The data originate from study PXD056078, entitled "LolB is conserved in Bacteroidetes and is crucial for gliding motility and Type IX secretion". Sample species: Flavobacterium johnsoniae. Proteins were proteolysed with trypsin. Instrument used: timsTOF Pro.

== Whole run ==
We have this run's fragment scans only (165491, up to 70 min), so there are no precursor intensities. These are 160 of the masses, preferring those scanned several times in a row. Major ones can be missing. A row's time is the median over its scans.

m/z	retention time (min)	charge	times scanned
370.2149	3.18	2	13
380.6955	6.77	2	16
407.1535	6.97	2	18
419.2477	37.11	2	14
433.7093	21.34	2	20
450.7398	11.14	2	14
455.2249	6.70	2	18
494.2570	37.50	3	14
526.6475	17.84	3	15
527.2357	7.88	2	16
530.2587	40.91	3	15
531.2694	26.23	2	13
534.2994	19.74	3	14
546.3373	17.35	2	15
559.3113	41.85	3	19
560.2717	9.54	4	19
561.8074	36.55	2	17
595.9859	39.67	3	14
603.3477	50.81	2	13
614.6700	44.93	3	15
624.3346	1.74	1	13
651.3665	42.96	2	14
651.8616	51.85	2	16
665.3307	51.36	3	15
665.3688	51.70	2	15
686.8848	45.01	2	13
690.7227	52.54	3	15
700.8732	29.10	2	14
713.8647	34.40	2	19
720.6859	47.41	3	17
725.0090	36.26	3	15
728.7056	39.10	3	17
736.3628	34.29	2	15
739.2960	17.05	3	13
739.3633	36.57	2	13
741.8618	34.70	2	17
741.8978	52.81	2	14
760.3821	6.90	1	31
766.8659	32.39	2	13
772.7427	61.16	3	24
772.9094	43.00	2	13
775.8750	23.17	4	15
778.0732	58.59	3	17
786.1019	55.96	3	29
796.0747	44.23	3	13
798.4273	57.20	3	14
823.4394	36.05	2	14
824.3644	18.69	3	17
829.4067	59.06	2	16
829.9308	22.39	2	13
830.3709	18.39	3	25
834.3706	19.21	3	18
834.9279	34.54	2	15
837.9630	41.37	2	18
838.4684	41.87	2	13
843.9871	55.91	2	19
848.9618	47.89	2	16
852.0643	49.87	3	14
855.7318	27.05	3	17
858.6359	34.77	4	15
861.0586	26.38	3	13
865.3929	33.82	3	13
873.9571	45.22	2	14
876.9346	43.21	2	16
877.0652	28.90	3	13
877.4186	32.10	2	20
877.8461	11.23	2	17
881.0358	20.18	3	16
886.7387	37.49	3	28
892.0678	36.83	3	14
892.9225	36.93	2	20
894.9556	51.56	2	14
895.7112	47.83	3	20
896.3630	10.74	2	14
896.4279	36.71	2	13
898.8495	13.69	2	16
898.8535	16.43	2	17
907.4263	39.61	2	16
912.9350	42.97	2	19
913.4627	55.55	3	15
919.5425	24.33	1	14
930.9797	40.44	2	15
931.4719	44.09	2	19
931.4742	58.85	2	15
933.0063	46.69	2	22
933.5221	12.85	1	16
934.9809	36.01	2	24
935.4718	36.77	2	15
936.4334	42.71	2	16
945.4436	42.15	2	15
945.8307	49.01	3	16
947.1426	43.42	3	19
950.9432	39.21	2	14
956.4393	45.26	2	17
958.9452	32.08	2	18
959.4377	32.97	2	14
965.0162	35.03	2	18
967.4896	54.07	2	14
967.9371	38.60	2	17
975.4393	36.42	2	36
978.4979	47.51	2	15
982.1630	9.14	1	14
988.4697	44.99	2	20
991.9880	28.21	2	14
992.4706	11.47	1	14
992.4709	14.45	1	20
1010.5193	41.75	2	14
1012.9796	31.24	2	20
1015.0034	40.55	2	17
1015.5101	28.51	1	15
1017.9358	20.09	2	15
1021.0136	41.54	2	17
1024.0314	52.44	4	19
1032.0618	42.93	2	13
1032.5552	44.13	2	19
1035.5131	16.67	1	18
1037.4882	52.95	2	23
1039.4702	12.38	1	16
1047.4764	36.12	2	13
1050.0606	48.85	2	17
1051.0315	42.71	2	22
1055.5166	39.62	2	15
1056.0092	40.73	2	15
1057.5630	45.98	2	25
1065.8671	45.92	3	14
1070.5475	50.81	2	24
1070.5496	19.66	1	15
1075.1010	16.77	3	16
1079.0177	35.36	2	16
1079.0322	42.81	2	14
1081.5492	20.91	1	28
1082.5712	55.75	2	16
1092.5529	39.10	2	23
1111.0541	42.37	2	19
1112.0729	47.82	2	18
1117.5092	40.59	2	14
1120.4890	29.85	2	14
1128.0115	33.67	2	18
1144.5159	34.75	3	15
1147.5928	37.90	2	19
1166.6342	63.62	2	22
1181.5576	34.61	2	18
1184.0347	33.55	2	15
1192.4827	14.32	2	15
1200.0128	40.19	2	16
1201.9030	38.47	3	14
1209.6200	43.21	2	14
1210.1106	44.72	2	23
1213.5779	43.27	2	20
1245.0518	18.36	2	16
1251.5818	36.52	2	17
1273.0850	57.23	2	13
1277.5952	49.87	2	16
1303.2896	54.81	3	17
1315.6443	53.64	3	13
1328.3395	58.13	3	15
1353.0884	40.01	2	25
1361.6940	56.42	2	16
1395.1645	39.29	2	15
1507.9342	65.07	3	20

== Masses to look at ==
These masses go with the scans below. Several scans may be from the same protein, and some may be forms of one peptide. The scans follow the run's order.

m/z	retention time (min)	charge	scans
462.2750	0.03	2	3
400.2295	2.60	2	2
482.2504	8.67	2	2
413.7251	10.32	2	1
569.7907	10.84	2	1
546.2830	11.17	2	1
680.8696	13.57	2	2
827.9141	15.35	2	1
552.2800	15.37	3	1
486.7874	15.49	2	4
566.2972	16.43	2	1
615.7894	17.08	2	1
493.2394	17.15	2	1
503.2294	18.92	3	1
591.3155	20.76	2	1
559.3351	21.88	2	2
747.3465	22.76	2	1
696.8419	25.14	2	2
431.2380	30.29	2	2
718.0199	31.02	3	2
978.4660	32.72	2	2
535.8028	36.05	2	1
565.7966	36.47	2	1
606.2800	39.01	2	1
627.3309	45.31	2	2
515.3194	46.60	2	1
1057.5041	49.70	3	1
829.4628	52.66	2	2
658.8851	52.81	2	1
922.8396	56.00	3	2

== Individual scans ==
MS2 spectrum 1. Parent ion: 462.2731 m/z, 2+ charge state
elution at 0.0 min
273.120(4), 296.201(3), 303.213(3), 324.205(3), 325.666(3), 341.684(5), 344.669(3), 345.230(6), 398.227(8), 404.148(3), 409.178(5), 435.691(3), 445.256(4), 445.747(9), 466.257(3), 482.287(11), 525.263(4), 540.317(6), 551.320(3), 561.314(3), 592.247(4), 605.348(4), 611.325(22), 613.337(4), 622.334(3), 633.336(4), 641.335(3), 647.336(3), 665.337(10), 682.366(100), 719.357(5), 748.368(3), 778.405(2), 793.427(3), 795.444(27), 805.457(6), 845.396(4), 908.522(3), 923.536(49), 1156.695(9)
Assigned peaks:
* 345.230 = y3
* 482.287 = y4
* 611.325 = y5
* 682.366 = y6
* 341.684 = y6++
* 795.444 = y7
* 398.227 = y7++
* 665.337 = y6-NH3
* 296.201 = b3-NH3
* 561.314 = b5-H2O
* 633.336 = b6-NH3
* 923.536 = p
Rank 1: KIAEHAVR
How sure: 99%
From: Glutamate synthase [NADPH] large chain (SAMN05444388_106100, A0A1M5PZL2)

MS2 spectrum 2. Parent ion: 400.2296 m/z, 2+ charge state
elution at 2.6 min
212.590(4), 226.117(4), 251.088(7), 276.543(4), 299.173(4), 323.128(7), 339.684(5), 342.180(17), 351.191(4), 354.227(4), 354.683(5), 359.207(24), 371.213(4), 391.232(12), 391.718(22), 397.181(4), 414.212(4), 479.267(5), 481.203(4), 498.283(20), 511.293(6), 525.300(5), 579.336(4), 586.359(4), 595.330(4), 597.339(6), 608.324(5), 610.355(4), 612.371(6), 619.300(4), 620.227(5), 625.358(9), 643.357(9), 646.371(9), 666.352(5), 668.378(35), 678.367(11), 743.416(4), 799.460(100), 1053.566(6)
Assigned peaks:
* 359.207 = y3
* 342.180 = y3-NH3
* 498.283 = y4-NH3
* 668.378 = y6-NH3
* 608.324 = b6-NH3
* 391.232 = p-H2O++
* 391.718 = p-NH3++
Rank 1: NGLRPSR
How sure: 60%
From: Glutamate synthase [NADPH] large chain (SAMN05444388_106100, A0A1M5PZL2), if the peptide is right

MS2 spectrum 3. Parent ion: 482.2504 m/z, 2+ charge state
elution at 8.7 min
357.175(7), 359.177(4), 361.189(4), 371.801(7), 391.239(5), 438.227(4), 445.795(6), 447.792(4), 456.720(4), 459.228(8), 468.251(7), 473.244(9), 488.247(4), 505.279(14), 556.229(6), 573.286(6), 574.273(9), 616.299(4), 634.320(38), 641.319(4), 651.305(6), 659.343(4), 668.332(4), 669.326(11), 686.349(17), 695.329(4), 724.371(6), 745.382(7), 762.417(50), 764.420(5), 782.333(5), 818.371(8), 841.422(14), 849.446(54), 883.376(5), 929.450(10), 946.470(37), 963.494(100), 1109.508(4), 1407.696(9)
Assigned peaks:
* 391.239 = y3
* 505.279 = y4
* 634.320 = y5
* 762.417 = y6
* 849.446 = y7
* 459.228 = b4
* 686.349 = b6
* 488.247 = y4-NH3
* 745.382 = y6-NH3
* 556.229 = b5-NH3
* 668.332 = b6-H2O
* 669.326 = b6-NH3
* 473.244 = p-H2O++
* 963.494 = p
* 357.175 = ENL internal
* 359.177 = NLM internal
Rank 1: NSKENLMK
How sure: 99%
From: Exporter of the RND superfamily-like protein (Fjoh_0581, A5FME4)

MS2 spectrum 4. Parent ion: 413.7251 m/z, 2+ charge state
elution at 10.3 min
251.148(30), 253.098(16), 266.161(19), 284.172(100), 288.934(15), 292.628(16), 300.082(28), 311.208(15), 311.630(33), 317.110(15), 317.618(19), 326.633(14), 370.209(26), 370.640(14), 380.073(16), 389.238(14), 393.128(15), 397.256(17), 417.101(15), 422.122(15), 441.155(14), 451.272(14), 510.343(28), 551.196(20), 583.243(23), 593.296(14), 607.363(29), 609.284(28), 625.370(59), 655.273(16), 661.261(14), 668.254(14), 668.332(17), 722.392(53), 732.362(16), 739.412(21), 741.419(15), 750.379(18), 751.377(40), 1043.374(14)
Assigned peaks:
* 284.172 = y2
* 397.256 = y3
* 510.343 = y4
* 625.370 = y5
* 739.412 = y6
* 370.209 = y6++
* 317.110 = b3
* 266.161 = y2-H2O
* 607.363 = y5-H2O
* 722.392 = y6-NH3
* 300.082 = b3-NH3
Rank 1: SNDIIHK
How sure: 99%
From: Glutamate synthase [NADPH] large chain (SAMN05444388_106100, A0A1M5PZL2)

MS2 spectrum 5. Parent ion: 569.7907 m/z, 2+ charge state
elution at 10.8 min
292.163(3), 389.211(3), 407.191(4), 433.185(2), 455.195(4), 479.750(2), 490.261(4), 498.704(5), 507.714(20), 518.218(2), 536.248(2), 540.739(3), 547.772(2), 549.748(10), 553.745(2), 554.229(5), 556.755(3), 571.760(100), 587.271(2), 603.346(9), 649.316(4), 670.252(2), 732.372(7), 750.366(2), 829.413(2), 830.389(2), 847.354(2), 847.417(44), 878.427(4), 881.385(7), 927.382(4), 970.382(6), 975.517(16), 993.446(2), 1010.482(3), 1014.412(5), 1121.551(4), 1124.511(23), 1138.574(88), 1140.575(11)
Assigned peaks:
* 389.211 = y3
* 490.261 = y4
* 603.346 = y5
* 847.417 = y7
* 975.517 = y8
* 292.163 = b2
* 407.191 = b3
* 649.316 = b5
* 750.366 = b6
* 878.427 = b7
* 829.413 = y7-H2O
* 830.389 = y7-NH3
* 479.750 = y8-NH3++
* 518.218 = b4-H2O
* 1138.574 = p
Rank 1: YKDELTQNK
How sure: 99%
From: Exporter of the RND superfamily-like protein (Fjoh_0581, A5FME4)

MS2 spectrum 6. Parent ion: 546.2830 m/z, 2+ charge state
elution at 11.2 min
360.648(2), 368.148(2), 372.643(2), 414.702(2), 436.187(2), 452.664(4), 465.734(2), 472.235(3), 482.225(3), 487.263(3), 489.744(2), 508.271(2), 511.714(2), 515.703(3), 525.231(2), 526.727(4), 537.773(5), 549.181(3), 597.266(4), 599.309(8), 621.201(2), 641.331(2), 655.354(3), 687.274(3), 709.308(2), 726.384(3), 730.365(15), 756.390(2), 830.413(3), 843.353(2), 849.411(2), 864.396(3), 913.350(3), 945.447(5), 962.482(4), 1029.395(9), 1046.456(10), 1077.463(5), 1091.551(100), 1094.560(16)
Assigned peaks:
* 864.396 = y7
* 599.309 = b5
* 730.365 = b6
* 945.447 = b8
* 537.773 = p-NH3++
* 1091.551 = p
Rank 1: AREELMQSK
How sure: 45%
From: Glutamate synthase [NADPH] large chain (SAMN05444388_106100, A0A1M5PZL2), if the peptide is right

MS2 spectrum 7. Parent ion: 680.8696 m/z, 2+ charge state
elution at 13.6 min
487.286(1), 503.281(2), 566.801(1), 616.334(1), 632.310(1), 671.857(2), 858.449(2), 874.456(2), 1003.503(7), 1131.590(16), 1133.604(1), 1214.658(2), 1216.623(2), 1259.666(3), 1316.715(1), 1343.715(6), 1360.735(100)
Assigned peaks:
* 503.281 = y4
* 874.456 = y7
* 1003.503 = y8
* 1131.590 = y9
* 1259.666 = y10
* 487.286 = b4
* 616.334 = b5
* 858.449 = b7
* 671.857 = p-H2O++
* 1360.735 = p
Rank 1: TKKEELENLEK
How sure: 99%
From: Exporter of the RND superfamily-like protein (Fjoh_0581, A5FME4)

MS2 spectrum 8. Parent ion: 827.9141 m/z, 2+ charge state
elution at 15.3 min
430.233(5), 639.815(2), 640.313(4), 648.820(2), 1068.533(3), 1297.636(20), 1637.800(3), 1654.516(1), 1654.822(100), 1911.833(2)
Assigned peaks:
* 430.233 = y4
* 1068.533 = y11
* 1654.822 = p
Rank 1: MAQGAKPGEGGQLPGEK
How sure: 60%
From: Glutamate synthase [NADPH] large chain (SAMN05444388_106100, A0A1M5PZL2), if the peptide is right

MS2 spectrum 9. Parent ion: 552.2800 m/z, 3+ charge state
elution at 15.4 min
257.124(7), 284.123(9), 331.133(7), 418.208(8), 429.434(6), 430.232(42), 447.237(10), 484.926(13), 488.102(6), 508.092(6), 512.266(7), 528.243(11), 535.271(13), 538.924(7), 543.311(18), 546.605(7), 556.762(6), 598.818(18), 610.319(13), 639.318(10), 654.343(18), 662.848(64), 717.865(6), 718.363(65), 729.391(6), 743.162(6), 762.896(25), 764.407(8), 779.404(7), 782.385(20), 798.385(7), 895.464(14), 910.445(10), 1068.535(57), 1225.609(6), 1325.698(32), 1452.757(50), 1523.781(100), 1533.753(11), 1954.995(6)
Assigned peaks:
* 430.232 = y4
* 543.311 = y5
* 1068.535 = y11
* 598.818 = y12++
* 662.848 = y14++
* 1452.757 = y15
* 1523.781 = y16
* 556.762 = b12++
* 1225.609 = b13
* 654.343 = y6-NH3
* 717.865 = y15-H2O++
* 718.363 = y15-NH3++
* 546.605 = p-NH3+++
* 257.124 = AQG internal
* 284.123 = PGE internal
Rank 1: MAQGAKPGEGGQLPGEK
How sure: 90%
From: Glutamate synthase [NADPH] large chain (SAMN05444388_106100, A0A1M5PZL2)

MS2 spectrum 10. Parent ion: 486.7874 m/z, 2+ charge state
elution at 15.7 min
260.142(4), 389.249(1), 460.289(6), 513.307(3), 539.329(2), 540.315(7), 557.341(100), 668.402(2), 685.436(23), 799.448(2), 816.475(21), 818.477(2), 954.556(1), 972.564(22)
Assigned peaks:
* 389.249 = y3
* 460.289 = y4
* 557.341 = y5
* 685.436 = y6
* 816.475 = y7
* 539.329 = y5-H2O
* 540.315 = y5-NH3
* 668.402 = y6-NH3
* 799.448 = y7-NH3
* 260.142 = a3
* 972.564 = p
Rank 1: GVMKPATIR
How sure: 99%
From: Exporter of the RND superfamily-like protein (Fjoh_0581, A5FME4)

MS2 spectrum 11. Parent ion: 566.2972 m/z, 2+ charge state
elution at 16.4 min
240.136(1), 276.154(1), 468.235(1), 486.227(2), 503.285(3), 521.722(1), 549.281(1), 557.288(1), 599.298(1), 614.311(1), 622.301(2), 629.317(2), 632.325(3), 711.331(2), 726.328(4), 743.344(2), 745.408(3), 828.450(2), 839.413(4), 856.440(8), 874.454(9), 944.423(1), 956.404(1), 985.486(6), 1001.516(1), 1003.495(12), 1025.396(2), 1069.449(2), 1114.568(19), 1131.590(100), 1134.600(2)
Against scan 7, this peptide measures about 229.14 Da lighter. Recurring here: that scan's y4, y7 and y8. Shifted by that mass: scan 7's b7 to 629.317 (b5 here).
Assigned peaks:
* 276.154 = y2
* 503.285 = y4
* 632.325 = y5
* 745.408 = y6
* 874.454 = y7
* 1003.495 = y8
* 629.317 = b5
* 856.440 = b7
* 985.486 = b8
* 614.311 = y5-H2O
* 240.136 = b2-H2O
* 726.328 = b6-NH3
* 839.413 = b7-NH3
* 828.450 = a7
* 557.288 = p-H2O++
* 1131.590 = p
Rank 1: KEELENLEK
How sure: 99%
From: Exporter of the RND superfamily-like protein (Fjoh_0581, A5FME4)

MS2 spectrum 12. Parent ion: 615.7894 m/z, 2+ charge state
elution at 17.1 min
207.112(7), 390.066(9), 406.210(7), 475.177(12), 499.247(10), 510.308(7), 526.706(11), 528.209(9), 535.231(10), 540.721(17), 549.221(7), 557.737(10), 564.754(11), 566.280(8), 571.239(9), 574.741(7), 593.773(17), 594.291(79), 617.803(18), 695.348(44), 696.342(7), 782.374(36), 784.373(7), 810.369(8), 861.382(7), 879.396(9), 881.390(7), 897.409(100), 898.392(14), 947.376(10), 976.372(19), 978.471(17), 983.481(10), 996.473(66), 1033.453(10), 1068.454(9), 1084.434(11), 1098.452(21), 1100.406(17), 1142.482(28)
Assigned peaks:
* 594.291 = y5
* 695.348 = y6
* 782.374 = y7
* 897.409 = y8
* 996.473 = y9
* 879.396 = y8-H2O
* 978.471 = y9-H2O
* 207.112 = a2
Rank 1: AYVDSTGQYAR
How sure: 99%
From: Exporter of the RND superfamily-like protein (Fjoh_0581, A5FME4)

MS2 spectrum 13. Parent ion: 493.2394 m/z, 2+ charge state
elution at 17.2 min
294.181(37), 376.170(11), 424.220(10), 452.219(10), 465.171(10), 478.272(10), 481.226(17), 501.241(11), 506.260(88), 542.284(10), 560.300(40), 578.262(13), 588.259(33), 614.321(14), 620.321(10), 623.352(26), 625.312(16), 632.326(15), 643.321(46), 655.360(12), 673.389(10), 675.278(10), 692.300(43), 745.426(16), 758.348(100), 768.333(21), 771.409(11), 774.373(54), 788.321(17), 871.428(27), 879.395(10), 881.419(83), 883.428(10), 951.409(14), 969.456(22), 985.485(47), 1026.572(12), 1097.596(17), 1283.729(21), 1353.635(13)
Assigned peaks:
* 294.181 = y2
* 506.260 = y4
* 643.321 = y5
* 758.348 = y6
* 871.428 = y7
* 692.300 = b6
* 625.312 = y5-H2O
* 675.278 = b6-NH3
* 465.171 = DHPD internal
Rank 1: NIDHPDFK
How sure: 99%
From: Glutamate synthase [NADPH] large chain (SAMN05444388_106100, A0A1M5PZL2)

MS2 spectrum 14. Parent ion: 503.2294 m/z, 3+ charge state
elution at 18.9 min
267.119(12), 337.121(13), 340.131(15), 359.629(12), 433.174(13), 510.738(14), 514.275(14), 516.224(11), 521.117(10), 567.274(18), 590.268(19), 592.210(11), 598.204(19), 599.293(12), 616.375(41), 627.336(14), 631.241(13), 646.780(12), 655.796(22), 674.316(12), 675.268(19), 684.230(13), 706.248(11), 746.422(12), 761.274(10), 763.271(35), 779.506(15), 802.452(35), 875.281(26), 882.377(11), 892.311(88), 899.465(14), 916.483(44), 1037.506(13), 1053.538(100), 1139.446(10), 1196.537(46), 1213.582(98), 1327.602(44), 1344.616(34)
Assigned peaks:
* 616.375 = y5
* 802.452 = y7
* 916.483 = y8
* 1053.538 = y9
* 1213.582 = y10
* 1344.616 = y11
* 592.210 = b4
* 706.248 = b5
* 763.271 = b6
* 892.311 = b7
* 899.465 = y8-NH3
* 1196.537 = y10-NH3
* 1327.602 = y11-NH3
* 875.281 = b7-NH3
* 267.119 = a2
Rank 1: YMC[+57.0215]HNGEINTLR
How sure: 99%
From: Glutamate synthase [NADPH] large chain (SAMN05444388_106100, A0A1M5PZL2)

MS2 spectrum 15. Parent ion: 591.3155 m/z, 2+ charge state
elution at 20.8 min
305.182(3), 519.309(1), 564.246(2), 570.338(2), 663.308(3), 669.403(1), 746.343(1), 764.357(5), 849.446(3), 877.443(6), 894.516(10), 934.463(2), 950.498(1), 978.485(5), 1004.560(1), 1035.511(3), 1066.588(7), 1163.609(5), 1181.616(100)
Assigned peaks:
* 305.182 = y3
* 519.309 = y5
* 1066.588 = y9
* 564.246 = b4
* 663.308 = b5
* 764.357 = b6
* 877.443 = b7
* 978.485 = b8
* 1035.511 = b9
* 746.343 = b6-H2O
* 849.446 = a7
* 950.498 = a8
* 1181.616 = p
Rank 1: DRYEVTITGK
How sure: 99%
From: Exporter of the RND superfamily-like protein (Fjoh_0581, A5FME4)

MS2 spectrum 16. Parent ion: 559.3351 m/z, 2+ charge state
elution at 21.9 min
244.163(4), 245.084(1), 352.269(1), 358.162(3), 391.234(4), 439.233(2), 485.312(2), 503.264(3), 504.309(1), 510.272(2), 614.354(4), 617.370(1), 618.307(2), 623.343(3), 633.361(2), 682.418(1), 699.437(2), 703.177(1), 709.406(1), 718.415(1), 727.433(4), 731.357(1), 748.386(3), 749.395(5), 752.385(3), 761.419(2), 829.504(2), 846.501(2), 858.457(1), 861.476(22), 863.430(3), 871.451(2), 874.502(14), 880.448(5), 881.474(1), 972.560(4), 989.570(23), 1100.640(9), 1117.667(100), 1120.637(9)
Assigned peaks:
* 244.163 = y2
* 391.234 = y3
* 504.309 = y4
* 633.361 = y5
* 748.386 = y6
* 861.476 = y7
* 989.570 = y8
* 485.312 = b4
* 614.354 = b5
* 727.433 = b6
* 874.502 = b7
* 731.357 = y6-NH3
* 352.269 = b3-H2O
* 699.437 = a6
* 1117.667 = p
* 358.162 = IDE internal
Rank 1: KKIDEIFPK
How sure: 99%
From: Exporter of the RND superfamily-like protein (Fjoh_0581, A5FME4)

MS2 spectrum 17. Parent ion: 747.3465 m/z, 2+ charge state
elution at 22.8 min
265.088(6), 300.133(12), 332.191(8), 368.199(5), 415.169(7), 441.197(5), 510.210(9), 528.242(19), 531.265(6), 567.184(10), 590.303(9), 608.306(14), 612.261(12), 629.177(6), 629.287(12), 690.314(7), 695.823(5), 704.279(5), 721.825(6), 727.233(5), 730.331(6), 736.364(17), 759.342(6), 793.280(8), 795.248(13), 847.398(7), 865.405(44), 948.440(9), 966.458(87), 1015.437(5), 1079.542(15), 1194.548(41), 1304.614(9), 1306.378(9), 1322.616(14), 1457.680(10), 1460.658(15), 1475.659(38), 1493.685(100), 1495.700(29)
Assigned peaks:
* 332.191 = y3
* 608.306 = y5
* 736.364 = y6
* 865.405 = y7
* 966.458 = y8
* 1079.542 = y9
* 1194.548 = y10
* 1322.616 = y11
* 690.314 = y12++
* 300.133 = b3
* 528.242 = b5
* 629.287 = b6
* 1015.437 = b9
* 590.303 = y5-H2O
* 847.398 = y7-H2O
* 948.440 = y8-H2O
* 531.265 = y9-H2O++
* 1304.614 = y11-H2O
* 612.261 = b6-NH3
* 1493.685 = p
Rank 1: NGQDLTEQEFNAK
How sure: 99%
From: Glutamate synthase [NADPH] large chain (SAMN05444388_106100, A0A1M5PZL2)

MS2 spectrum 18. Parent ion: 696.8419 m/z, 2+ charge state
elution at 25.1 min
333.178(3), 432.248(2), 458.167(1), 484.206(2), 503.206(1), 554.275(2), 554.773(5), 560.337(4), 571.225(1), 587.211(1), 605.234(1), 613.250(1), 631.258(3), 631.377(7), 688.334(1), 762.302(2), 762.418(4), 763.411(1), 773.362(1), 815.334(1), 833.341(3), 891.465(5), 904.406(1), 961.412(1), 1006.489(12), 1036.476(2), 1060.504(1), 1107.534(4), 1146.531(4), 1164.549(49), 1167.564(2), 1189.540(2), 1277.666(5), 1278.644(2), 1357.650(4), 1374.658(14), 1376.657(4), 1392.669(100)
Assigned peaks:
* 333.178 = y3
* 432.248 = y4
* 560.337 = y5
* 631.377 = y6
* 762.418 = y7
* 891.465 = y8
* 1006.489 = y9
* 1107.534 = y10
* 554.275 = y10++
* 1164.549 = y11
* 1277.666 = y12
* 631.258 = b6
* 762.302 = b7
* 833.341 = b8
* 961.412 = b9
* 1060.504 = b10
* 1189.540 = b11
* 1146.531 = y11-H2O
* 484.206 = b5-H2O
* 613.250 = b6-H2O
* 815.334 = b8-H2O
* 688.334 = p-NH3++
* 1392.669 = p
Rank 1: DIGTDEMAKVEGK
How sure: 99%
From: Exporter of the RND superfamily-like protein (Fjoh_0581, A5FME4)

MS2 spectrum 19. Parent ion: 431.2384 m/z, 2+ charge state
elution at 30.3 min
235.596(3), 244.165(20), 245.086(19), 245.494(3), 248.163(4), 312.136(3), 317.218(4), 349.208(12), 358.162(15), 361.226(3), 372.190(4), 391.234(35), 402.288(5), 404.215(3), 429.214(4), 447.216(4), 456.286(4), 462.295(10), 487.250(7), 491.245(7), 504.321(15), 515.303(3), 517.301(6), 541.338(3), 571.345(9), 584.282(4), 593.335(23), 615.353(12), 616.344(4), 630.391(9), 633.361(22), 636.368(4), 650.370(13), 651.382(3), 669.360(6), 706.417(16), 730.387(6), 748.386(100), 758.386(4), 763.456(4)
Relative to scan 16, this peptide measures about 256.19 Da lighter. Recurring here: scan 16's y2, y3, y4, y5 and y6. Moved by the same mass: that scan's b5 to 358.162 (b3 here).
Assigned peaks:
* 244.165 = y2
* 391.234 = y3
* 504.321 = y4
* 633.361 = y5
* 748.386 = y6
* 358.162 = b3
* 615.353 = y5-H2O
* 616.344 = y5-NH3
* 730.387 = y6-H2O
Rank 1: IDEIFPK
How sure: 99%
From: Exporter of the RND superfamily-like protein (Fjoh_0581, A5FME4)

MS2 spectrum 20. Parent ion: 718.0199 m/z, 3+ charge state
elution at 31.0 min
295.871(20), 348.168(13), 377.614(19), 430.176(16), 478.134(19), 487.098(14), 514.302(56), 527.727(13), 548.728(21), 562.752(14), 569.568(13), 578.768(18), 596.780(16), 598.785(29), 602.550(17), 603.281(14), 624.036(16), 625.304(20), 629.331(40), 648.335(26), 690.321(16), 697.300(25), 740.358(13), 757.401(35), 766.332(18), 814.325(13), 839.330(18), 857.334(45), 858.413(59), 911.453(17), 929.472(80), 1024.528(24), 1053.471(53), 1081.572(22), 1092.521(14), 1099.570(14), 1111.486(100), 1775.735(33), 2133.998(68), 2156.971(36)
Assigned peaks:
* 514.302 = y4
* 629.331 = y5
* 929.472 = y8
* 1099.570 = y10
* 697.300 = b6
* 857.334 = b7
* 1053.471 = b9
* 740.358 = y6-NH3
* 911.453 = y8-H2O
* 1024.528 = y9-H2O
* 1081.572 = y10-H2O
* 839.330 = b7-H2O
* 603.281 = b11-H2O++
Rank 1: AC[+57.0215]HLNTC[+57.0215]PVGIATQDPELR
How sure: 90%
From: Glutamate synthase [NADPH] large chain (SAMN05444388_106100, A0A1M5PZL2)

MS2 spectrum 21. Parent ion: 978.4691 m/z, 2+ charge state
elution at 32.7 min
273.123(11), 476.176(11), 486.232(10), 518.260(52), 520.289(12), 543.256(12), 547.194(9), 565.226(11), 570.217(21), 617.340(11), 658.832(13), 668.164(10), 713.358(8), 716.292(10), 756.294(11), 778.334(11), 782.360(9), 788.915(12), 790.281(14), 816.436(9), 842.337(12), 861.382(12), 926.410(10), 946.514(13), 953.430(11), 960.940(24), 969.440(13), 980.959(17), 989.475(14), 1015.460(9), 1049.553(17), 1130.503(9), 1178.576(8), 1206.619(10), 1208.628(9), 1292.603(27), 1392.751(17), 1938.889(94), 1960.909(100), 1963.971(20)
Assigned peaks:
* 520.289 = y4
* 1049.553 = y9
* 1178.576 = y10
* 1292.603 = y11
* 565.226 = b5
* 778.334 = b7
* 816.436 = y7-H2O
* 476.176 = b4-H2O
* 969.440 = p-H2O++
Rank 1: EYSNAVNEQSSNLMTIR
How sure: 90%
From: Glutamate synthase [NADPH] large chain (SAMN05444388_106100, A0A1M5PZL2)

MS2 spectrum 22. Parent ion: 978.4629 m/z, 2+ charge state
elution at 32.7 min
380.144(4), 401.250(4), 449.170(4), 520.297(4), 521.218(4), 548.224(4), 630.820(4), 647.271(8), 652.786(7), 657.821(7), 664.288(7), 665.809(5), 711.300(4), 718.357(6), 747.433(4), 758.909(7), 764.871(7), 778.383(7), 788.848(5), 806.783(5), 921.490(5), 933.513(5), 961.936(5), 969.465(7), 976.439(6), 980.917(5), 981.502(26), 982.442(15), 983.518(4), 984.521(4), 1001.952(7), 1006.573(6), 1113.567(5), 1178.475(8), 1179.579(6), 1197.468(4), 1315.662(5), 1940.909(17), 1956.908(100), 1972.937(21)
Assigned peaks:
* 520.297 = y4
* 747.433 = y6
* 921.490 = y8
* 380.144 = b3
* 664.288 = b6
* 647.271 = b6-NH3
* 969.465 = p-H2O++
Rank 1: EYSNAVNEQSSNLMTIR
How sure: 90%
From: Glutamate synthase [NADPH] large chain (SAMN05444388_106100, A0A1M5PZL2)

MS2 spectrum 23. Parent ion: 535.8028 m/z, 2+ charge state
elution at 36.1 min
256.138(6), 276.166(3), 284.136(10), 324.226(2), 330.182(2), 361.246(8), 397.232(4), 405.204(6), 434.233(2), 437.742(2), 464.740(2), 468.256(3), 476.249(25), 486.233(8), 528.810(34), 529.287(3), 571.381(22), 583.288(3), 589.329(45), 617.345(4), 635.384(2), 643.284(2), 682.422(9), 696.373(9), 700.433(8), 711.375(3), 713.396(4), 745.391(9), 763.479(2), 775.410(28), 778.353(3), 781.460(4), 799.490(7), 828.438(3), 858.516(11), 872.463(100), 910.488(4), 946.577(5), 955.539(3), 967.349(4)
Assigned peaks:
* 276.166 = y2
* 405.204 = y3
* 476.249 = y4
* 589.329 = y5
* 775.410 = y6
* 872.463 = y7
Rank 1: VVPWIAETR
How sure: 99%
From: Glutamate synthase [NADPH] large chain (SAMN05444388_106100, A0A1M5PZL2)

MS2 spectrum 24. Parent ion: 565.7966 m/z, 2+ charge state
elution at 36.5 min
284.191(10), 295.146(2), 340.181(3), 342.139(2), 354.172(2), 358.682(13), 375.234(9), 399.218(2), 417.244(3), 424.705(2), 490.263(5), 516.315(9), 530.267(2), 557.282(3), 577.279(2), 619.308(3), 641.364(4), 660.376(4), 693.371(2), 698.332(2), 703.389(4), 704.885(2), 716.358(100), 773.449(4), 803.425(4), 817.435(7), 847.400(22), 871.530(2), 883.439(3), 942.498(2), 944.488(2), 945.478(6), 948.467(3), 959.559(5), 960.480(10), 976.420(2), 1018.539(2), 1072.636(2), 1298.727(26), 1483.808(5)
Assigned peaks:
* 375.234 = y3
* 490.263 = y4
* 619.308 = y5
* 716.358 = y6
* 358.682 = y6++
* 847.400 = y7
* 960.480 = y8
* 557.282 = p-NH3++
Rank 1: GLLMPEDISR
How sure: 99%
From: Glutamate synthase [NADPH] large chain (SAMN05444388_106100, A0A1M5PZL2)

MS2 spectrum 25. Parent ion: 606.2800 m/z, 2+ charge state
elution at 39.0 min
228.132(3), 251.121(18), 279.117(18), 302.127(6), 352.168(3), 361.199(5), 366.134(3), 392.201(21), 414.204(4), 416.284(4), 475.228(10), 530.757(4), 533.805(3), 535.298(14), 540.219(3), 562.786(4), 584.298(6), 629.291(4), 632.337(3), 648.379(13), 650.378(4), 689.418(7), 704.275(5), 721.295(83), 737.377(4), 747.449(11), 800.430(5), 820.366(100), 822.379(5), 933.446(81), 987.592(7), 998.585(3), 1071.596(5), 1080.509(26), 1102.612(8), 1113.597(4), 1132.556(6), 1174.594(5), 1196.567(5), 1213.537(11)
Assigned peaks:
* 475.228 = y4
* 721.295 = y6
* 820.366 = y7
* 933.446 = y8
* 1080.509 = y9
* 279.117 = b2
* 392.201 = b3
* 704.275 = y6-NH3
* 251.121 = a2
Rank 1: MFLVDMNEGR
How sure: 99%
From: Glutamate synthase [NADPH] large chain (SAMN05444388_106100, A0A1M5PZL2)

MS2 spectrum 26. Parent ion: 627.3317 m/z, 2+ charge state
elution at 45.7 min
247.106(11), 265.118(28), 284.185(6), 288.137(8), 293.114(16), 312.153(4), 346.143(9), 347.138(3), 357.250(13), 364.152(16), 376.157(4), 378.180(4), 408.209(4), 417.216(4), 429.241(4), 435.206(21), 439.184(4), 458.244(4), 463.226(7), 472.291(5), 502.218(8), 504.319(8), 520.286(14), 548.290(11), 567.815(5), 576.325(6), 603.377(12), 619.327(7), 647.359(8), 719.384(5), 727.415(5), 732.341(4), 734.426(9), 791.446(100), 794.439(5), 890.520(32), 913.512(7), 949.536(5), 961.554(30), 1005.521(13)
Assigned peaks:
* 357.250 = y3
* 504.319 = y4
* 734.426 = y6
* 791.446 = y7
* 890.520 = y8
* 961.554 = y9
* 293.114 = b2
* 364.152 = b3
* 463.226 = b4
* 346.143 = b3-H2O
* 732.341 = b7-H2O
* 265.118 = a2
* 288.137 = VGM internal
* 435.206 = GMVF internal
Rank 1: EYAVGMVFLPK
How sure: 99%
From: Glutamate synthase [NADPH] large chain (SAMN05444388_106100, A0A1M5PZL2)

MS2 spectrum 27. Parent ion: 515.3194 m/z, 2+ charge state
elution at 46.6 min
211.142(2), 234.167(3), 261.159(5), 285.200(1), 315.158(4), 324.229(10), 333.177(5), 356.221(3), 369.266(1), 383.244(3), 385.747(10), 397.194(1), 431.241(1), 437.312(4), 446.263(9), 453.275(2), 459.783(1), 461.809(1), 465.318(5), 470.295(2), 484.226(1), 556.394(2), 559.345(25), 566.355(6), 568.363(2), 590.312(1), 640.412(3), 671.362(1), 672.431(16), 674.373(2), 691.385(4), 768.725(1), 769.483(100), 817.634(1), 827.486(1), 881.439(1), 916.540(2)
Assigned peaks:
* 333.177 = y3
* 446.263 = y4
* 559.345 = y5
* 672.431 = y6
* 769.483 = y7
* 916.540 = y8
* 261.159 = b2
* 211.142 = PI internal
* 324.229 = PII internal
* 356.221 = ILE internal
* 437.312 = PIIL internal
* 566.355 = PIILE internal
Rank 1: LFPIILEGK
How sure: 99%
From: Glutamate synthase [NADPH] large chain (SAMN05444388_106100, A0A1M5PZL2)

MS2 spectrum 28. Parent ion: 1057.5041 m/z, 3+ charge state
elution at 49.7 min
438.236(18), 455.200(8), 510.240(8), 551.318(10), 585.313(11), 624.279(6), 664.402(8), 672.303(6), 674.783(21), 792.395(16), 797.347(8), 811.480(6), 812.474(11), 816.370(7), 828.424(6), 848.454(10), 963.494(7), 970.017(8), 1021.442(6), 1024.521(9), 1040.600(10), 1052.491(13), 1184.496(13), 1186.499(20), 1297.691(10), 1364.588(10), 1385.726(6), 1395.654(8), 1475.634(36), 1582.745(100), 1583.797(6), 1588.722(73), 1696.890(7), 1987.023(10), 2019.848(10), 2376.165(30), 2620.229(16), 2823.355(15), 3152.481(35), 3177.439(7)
Assigned peaks:
* 438.236 = y4
* 551.318 = y5
* 664.402 = y6
* 811.480 = y7
* 585.313 = y10++
* 1297.691 = y11
* 848.454 = y15++
* 1987.023 = y17
* 2376.165 = y20
* 510.240 = b4
* 624.279 = b5
* 1021.442 = b9
* 1184.496 = b10
* 1475.634 = b12
* 1588.722 = b13
* 2620.229 = b22
Rank 1: QAFYNGNPEYYQLPTSQEQTFILGYAK
How sure: 99%
From: Exporter of the RND superfamily-like protein (Fjoh_0581, A5FME4)

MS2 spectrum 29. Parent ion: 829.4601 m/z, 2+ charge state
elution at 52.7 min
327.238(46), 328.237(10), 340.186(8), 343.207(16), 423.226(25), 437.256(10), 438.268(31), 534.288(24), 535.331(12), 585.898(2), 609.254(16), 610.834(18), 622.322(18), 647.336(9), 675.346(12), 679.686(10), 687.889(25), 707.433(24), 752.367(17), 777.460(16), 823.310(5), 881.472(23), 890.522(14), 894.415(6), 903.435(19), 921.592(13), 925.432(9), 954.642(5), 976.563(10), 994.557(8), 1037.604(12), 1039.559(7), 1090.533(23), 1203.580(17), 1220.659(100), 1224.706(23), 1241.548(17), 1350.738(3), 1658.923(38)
Assigned peaks:
* 777.460 = y6
* 890.522 = y7
* 881.472 = b9
* 994.557 = b10
* 647.336 = y5-NH3
* 437.256 = y7-NH3++
* 976.563 = b10-H2O
Rank 1: ANGLDLSPILYKPEK
How sure: 60%
From: a variant or close relative of Glutamate synthase [NADPH] large chain (SAMN05444388_106100, A0A1M5PZL2), if the peptide is right

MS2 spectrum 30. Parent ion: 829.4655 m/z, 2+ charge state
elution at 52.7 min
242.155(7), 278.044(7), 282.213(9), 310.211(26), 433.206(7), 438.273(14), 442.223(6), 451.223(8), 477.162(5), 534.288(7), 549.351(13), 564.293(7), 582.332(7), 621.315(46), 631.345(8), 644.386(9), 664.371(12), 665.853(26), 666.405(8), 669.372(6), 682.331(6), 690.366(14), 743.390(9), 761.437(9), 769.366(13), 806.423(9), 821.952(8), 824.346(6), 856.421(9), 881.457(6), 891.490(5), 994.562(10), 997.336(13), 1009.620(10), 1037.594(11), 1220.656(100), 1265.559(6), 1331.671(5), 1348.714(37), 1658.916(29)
Assigned peaks:
* 664.371 = y5
* 881.457 = b9
* 994.562 = b10
Rank 1: ANGLDLSPILYKPEK
How sure: 60%
From: a variant or close relative of Glutamate synthase [NADPH] large chain (SAMN05444388_106100, A0A1M5PZL2), if the peptide is right

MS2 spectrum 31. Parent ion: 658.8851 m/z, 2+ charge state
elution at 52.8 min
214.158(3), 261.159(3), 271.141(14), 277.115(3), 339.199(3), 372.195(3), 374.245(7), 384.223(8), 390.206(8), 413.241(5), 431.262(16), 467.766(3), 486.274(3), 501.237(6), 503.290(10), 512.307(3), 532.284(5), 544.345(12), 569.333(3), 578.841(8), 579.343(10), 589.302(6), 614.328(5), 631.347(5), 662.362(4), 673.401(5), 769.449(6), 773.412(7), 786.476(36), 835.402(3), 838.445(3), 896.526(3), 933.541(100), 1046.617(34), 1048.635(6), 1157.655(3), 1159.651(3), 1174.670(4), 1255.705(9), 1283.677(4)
Assigned peaks:
* 261.159 = y2
* 374.245 = y3
* 431.262 = y4
* 544.345 = y5
* 786.476 = y7
* 933.541 = y8
* 1046.617 = y9
* 1174.670 = y10
* 271.141 = b3
* 384.223 = b4
* 773.412 = b7
* 769.449 = y7-NH3
* 1157.655 = y10-NH3
* 578.841 = y10-H2O++
* 579.343 = y10-NH3++
* 413.241 = EILG internal
* 503.290 = IFEI internal
Rank 1: AAQIFEILGLNK
How sure: 99%
From: Glutamate synthase [NADPH] large chain (SAMN05444388_106100, A0A1M5PZL2)

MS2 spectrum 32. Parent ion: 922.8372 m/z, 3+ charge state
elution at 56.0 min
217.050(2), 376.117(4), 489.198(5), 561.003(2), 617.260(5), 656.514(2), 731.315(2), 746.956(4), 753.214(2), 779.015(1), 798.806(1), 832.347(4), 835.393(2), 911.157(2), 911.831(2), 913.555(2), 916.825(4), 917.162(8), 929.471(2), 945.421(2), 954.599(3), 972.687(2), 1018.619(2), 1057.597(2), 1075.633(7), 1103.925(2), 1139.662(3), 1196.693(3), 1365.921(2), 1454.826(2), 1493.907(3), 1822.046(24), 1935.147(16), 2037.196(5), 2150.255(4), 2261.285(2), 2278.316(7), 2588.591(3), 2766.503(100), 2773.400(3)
Assigned peaks:
* 954.599 = y9
* 746.956 = y14++
* 1822.046 = y17
* 1935.147 = y18
* 1018.619 = y19++
* 2150.255 = y20
* 1075.633 = y20++
* 2278.316 = y21
* 1139.662 = y21++
* 376.117 = b3
* 489.198 = b4
* 617.260 = b5
* 731.315 = b6
* 832.347 = b7
* 945.421 = b8
* 2261.285 = y21-NH3
* 916.825 = p-H2O+++
* 917.162 = p-NH3+++
* 2766.503 = p
Rank 1: MDELQNTISEIPELAKPVSVVNLVK
How sure: 90%
From: Exporter of the RND superfamily-like protein (Fjoh_0581, A5FME4)

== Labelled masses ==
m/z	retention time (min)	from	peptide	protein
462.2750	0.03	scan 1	KIAEHAVR	Glutamate synthase [NADPH] large chain (A0A1M5PZL2)
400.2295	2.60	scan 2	NGLRPSR (uncertain)	Glutamate synthase [NADPH] large chain (A0A1M5PZL2), if the peptide is right
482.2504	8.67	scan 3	NSKENLMK	Exporter of the RND superfamily-like protein (A5FME4)
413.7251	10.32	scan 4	SNDIIHK	Glutamate synthase [NADPH] large chain (A0A1M5PZL2)
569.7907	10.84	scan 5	YKDELTQNK	Exporter of the RND superfamily-like protein (A5FME4)
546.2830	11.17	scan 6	AREELMQSK (only a guess)	Glutamate synthase [NADPH] large chain (A0A1M5PZL2), if the peptide is right
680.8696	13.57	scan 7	TKKEELENLEK	Exporter of the RND superfamily-like protein (A5FME4)
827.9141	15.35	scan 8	MAQGAKPGEGGQLPGEK (uncertain)	Glutamate synthase [NADPH] large chain (A0A1M5PZL2), if the peptide is right
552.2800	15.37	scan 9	MAQGAKPGEGGQLPGEK	Glutamate synthase [NADPH] large chain (A0A1M5PZL2)
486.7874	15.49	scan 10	GVMKPATIR	Exporter of the RND superfamily-like protein (A5FME4)
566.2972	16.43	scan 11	KEELENLEK	Exporter of the RND superfamily-like protein (A5FME4)
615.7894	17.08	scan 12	AYVDSTGQYAR	Exporter of the RND superfamily-like protein (A5FME4)
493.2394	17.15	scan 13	NIDHPDFK	Glutamate synthase [NADPH] large chain (A0A1M5PZL2)
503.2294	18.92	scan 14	YMC[+57.0215]HNGEINTLR	Glutamate synthase [NADPH] large chain (A0A1M5PZL2)
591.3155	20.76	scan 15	DRYEVTITGK	Exporter of the RND superfamily-like protein (A5FME4)
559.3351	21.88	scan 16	KKIDEIFPK	Exporter of the RND superfamily-like protein (A5FME4)
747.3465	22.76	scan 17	NGQDLTEQEFNAK	Glutamate synthase [NADPH] large chain (A0A1M5PZL2)
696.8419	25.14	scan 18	DIGTDEMAKVEGK	Exporter of the RND superfamily-like protein (A5FME4)
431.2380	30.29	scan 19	IDEIFPK	Exporter of the RND superfamily-like protein (A5FME4)
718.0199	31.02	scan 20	AC[+57.0215]HLNTC[+57.0215]PVGIATQDPELR	Glutamate synthase [NADPH] large chain (A0A1M5PZL2)
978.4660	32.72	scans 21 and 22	EYSNAVNEQSSNLMTIR	Glutamate synthase [NADPH] large chain (A0A1M5PZL2)
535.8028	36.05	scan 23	VVPWIAETR	Glutamate synthase [NADPH] large chain (A0A1M5PZL2)
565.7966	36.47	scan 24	GLLMPEDISR	Glutamate synthase [NADPH] large chain (A0A1M5PZL2)
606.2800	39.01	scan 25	MFLVDMNEGR	Glutamate synthase [NADPH] large chain (A0A1M5PZL2)
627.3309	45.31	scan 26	EYAVGMVFLPK	Glutamate synthase [NADPH] large chain (A0A1M5PZL2)
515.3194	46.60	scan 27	LFPIILEGK	Glutamate synthase [NADPH] large chain (A0A1M5PZL2)
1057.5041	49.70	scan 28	QAFYNGNPEYYQLPTSQEQTFILGYAK	Exporter of the RND superfamily-like protein (A5FME4)
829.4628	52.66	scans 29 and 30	ANGLDLSPILYKPEK (uncertain)	a variant or close relative of Glutamate synthase [NADPH] large chain (A0A1M5PZL2), if the peptide is right
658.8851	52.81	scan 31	AAQIFEILGLNK	Glutamate synthase [NADPH] large chain (A0A1M5PZL2)
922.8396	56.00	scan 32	MDELQNTISEIPELAKPVSVVNLVK	Exporter of the RND superfamily-like protein (A5FME4)

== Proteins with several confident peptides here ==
- Scans 1, 4, 9, 13, 14, 17, 20, 21, 22, 23, 24, 25, 26, 27 and 31: 14 peptides of Glutamate synthase [NADPH] large chain (SAMN05444388_106100, A0A1M5PZL2). These scans cover residues 45-51, 99-109, 164-176, 182-189, 213-222, 259-270, 295-303, 422-431, 589-596, 752-763, 847-863, 968-993 and 1143-1161 of its 1519 residues. Scans 2, 6, 8, 29 and 30 may belong here too.
- Scans 3, 5, 7, 10, 11, 12, 15, 16, 18, 19, 28 and 32: 12 peptides of Exporter of the RND superfamily-like protein (Fjoh_0581, A5FME4). These scans cover residues 478-486, 488-512, 516-542, 547-565, 572-584, 587-605, 696-704 and 778-788 of its 788 residues.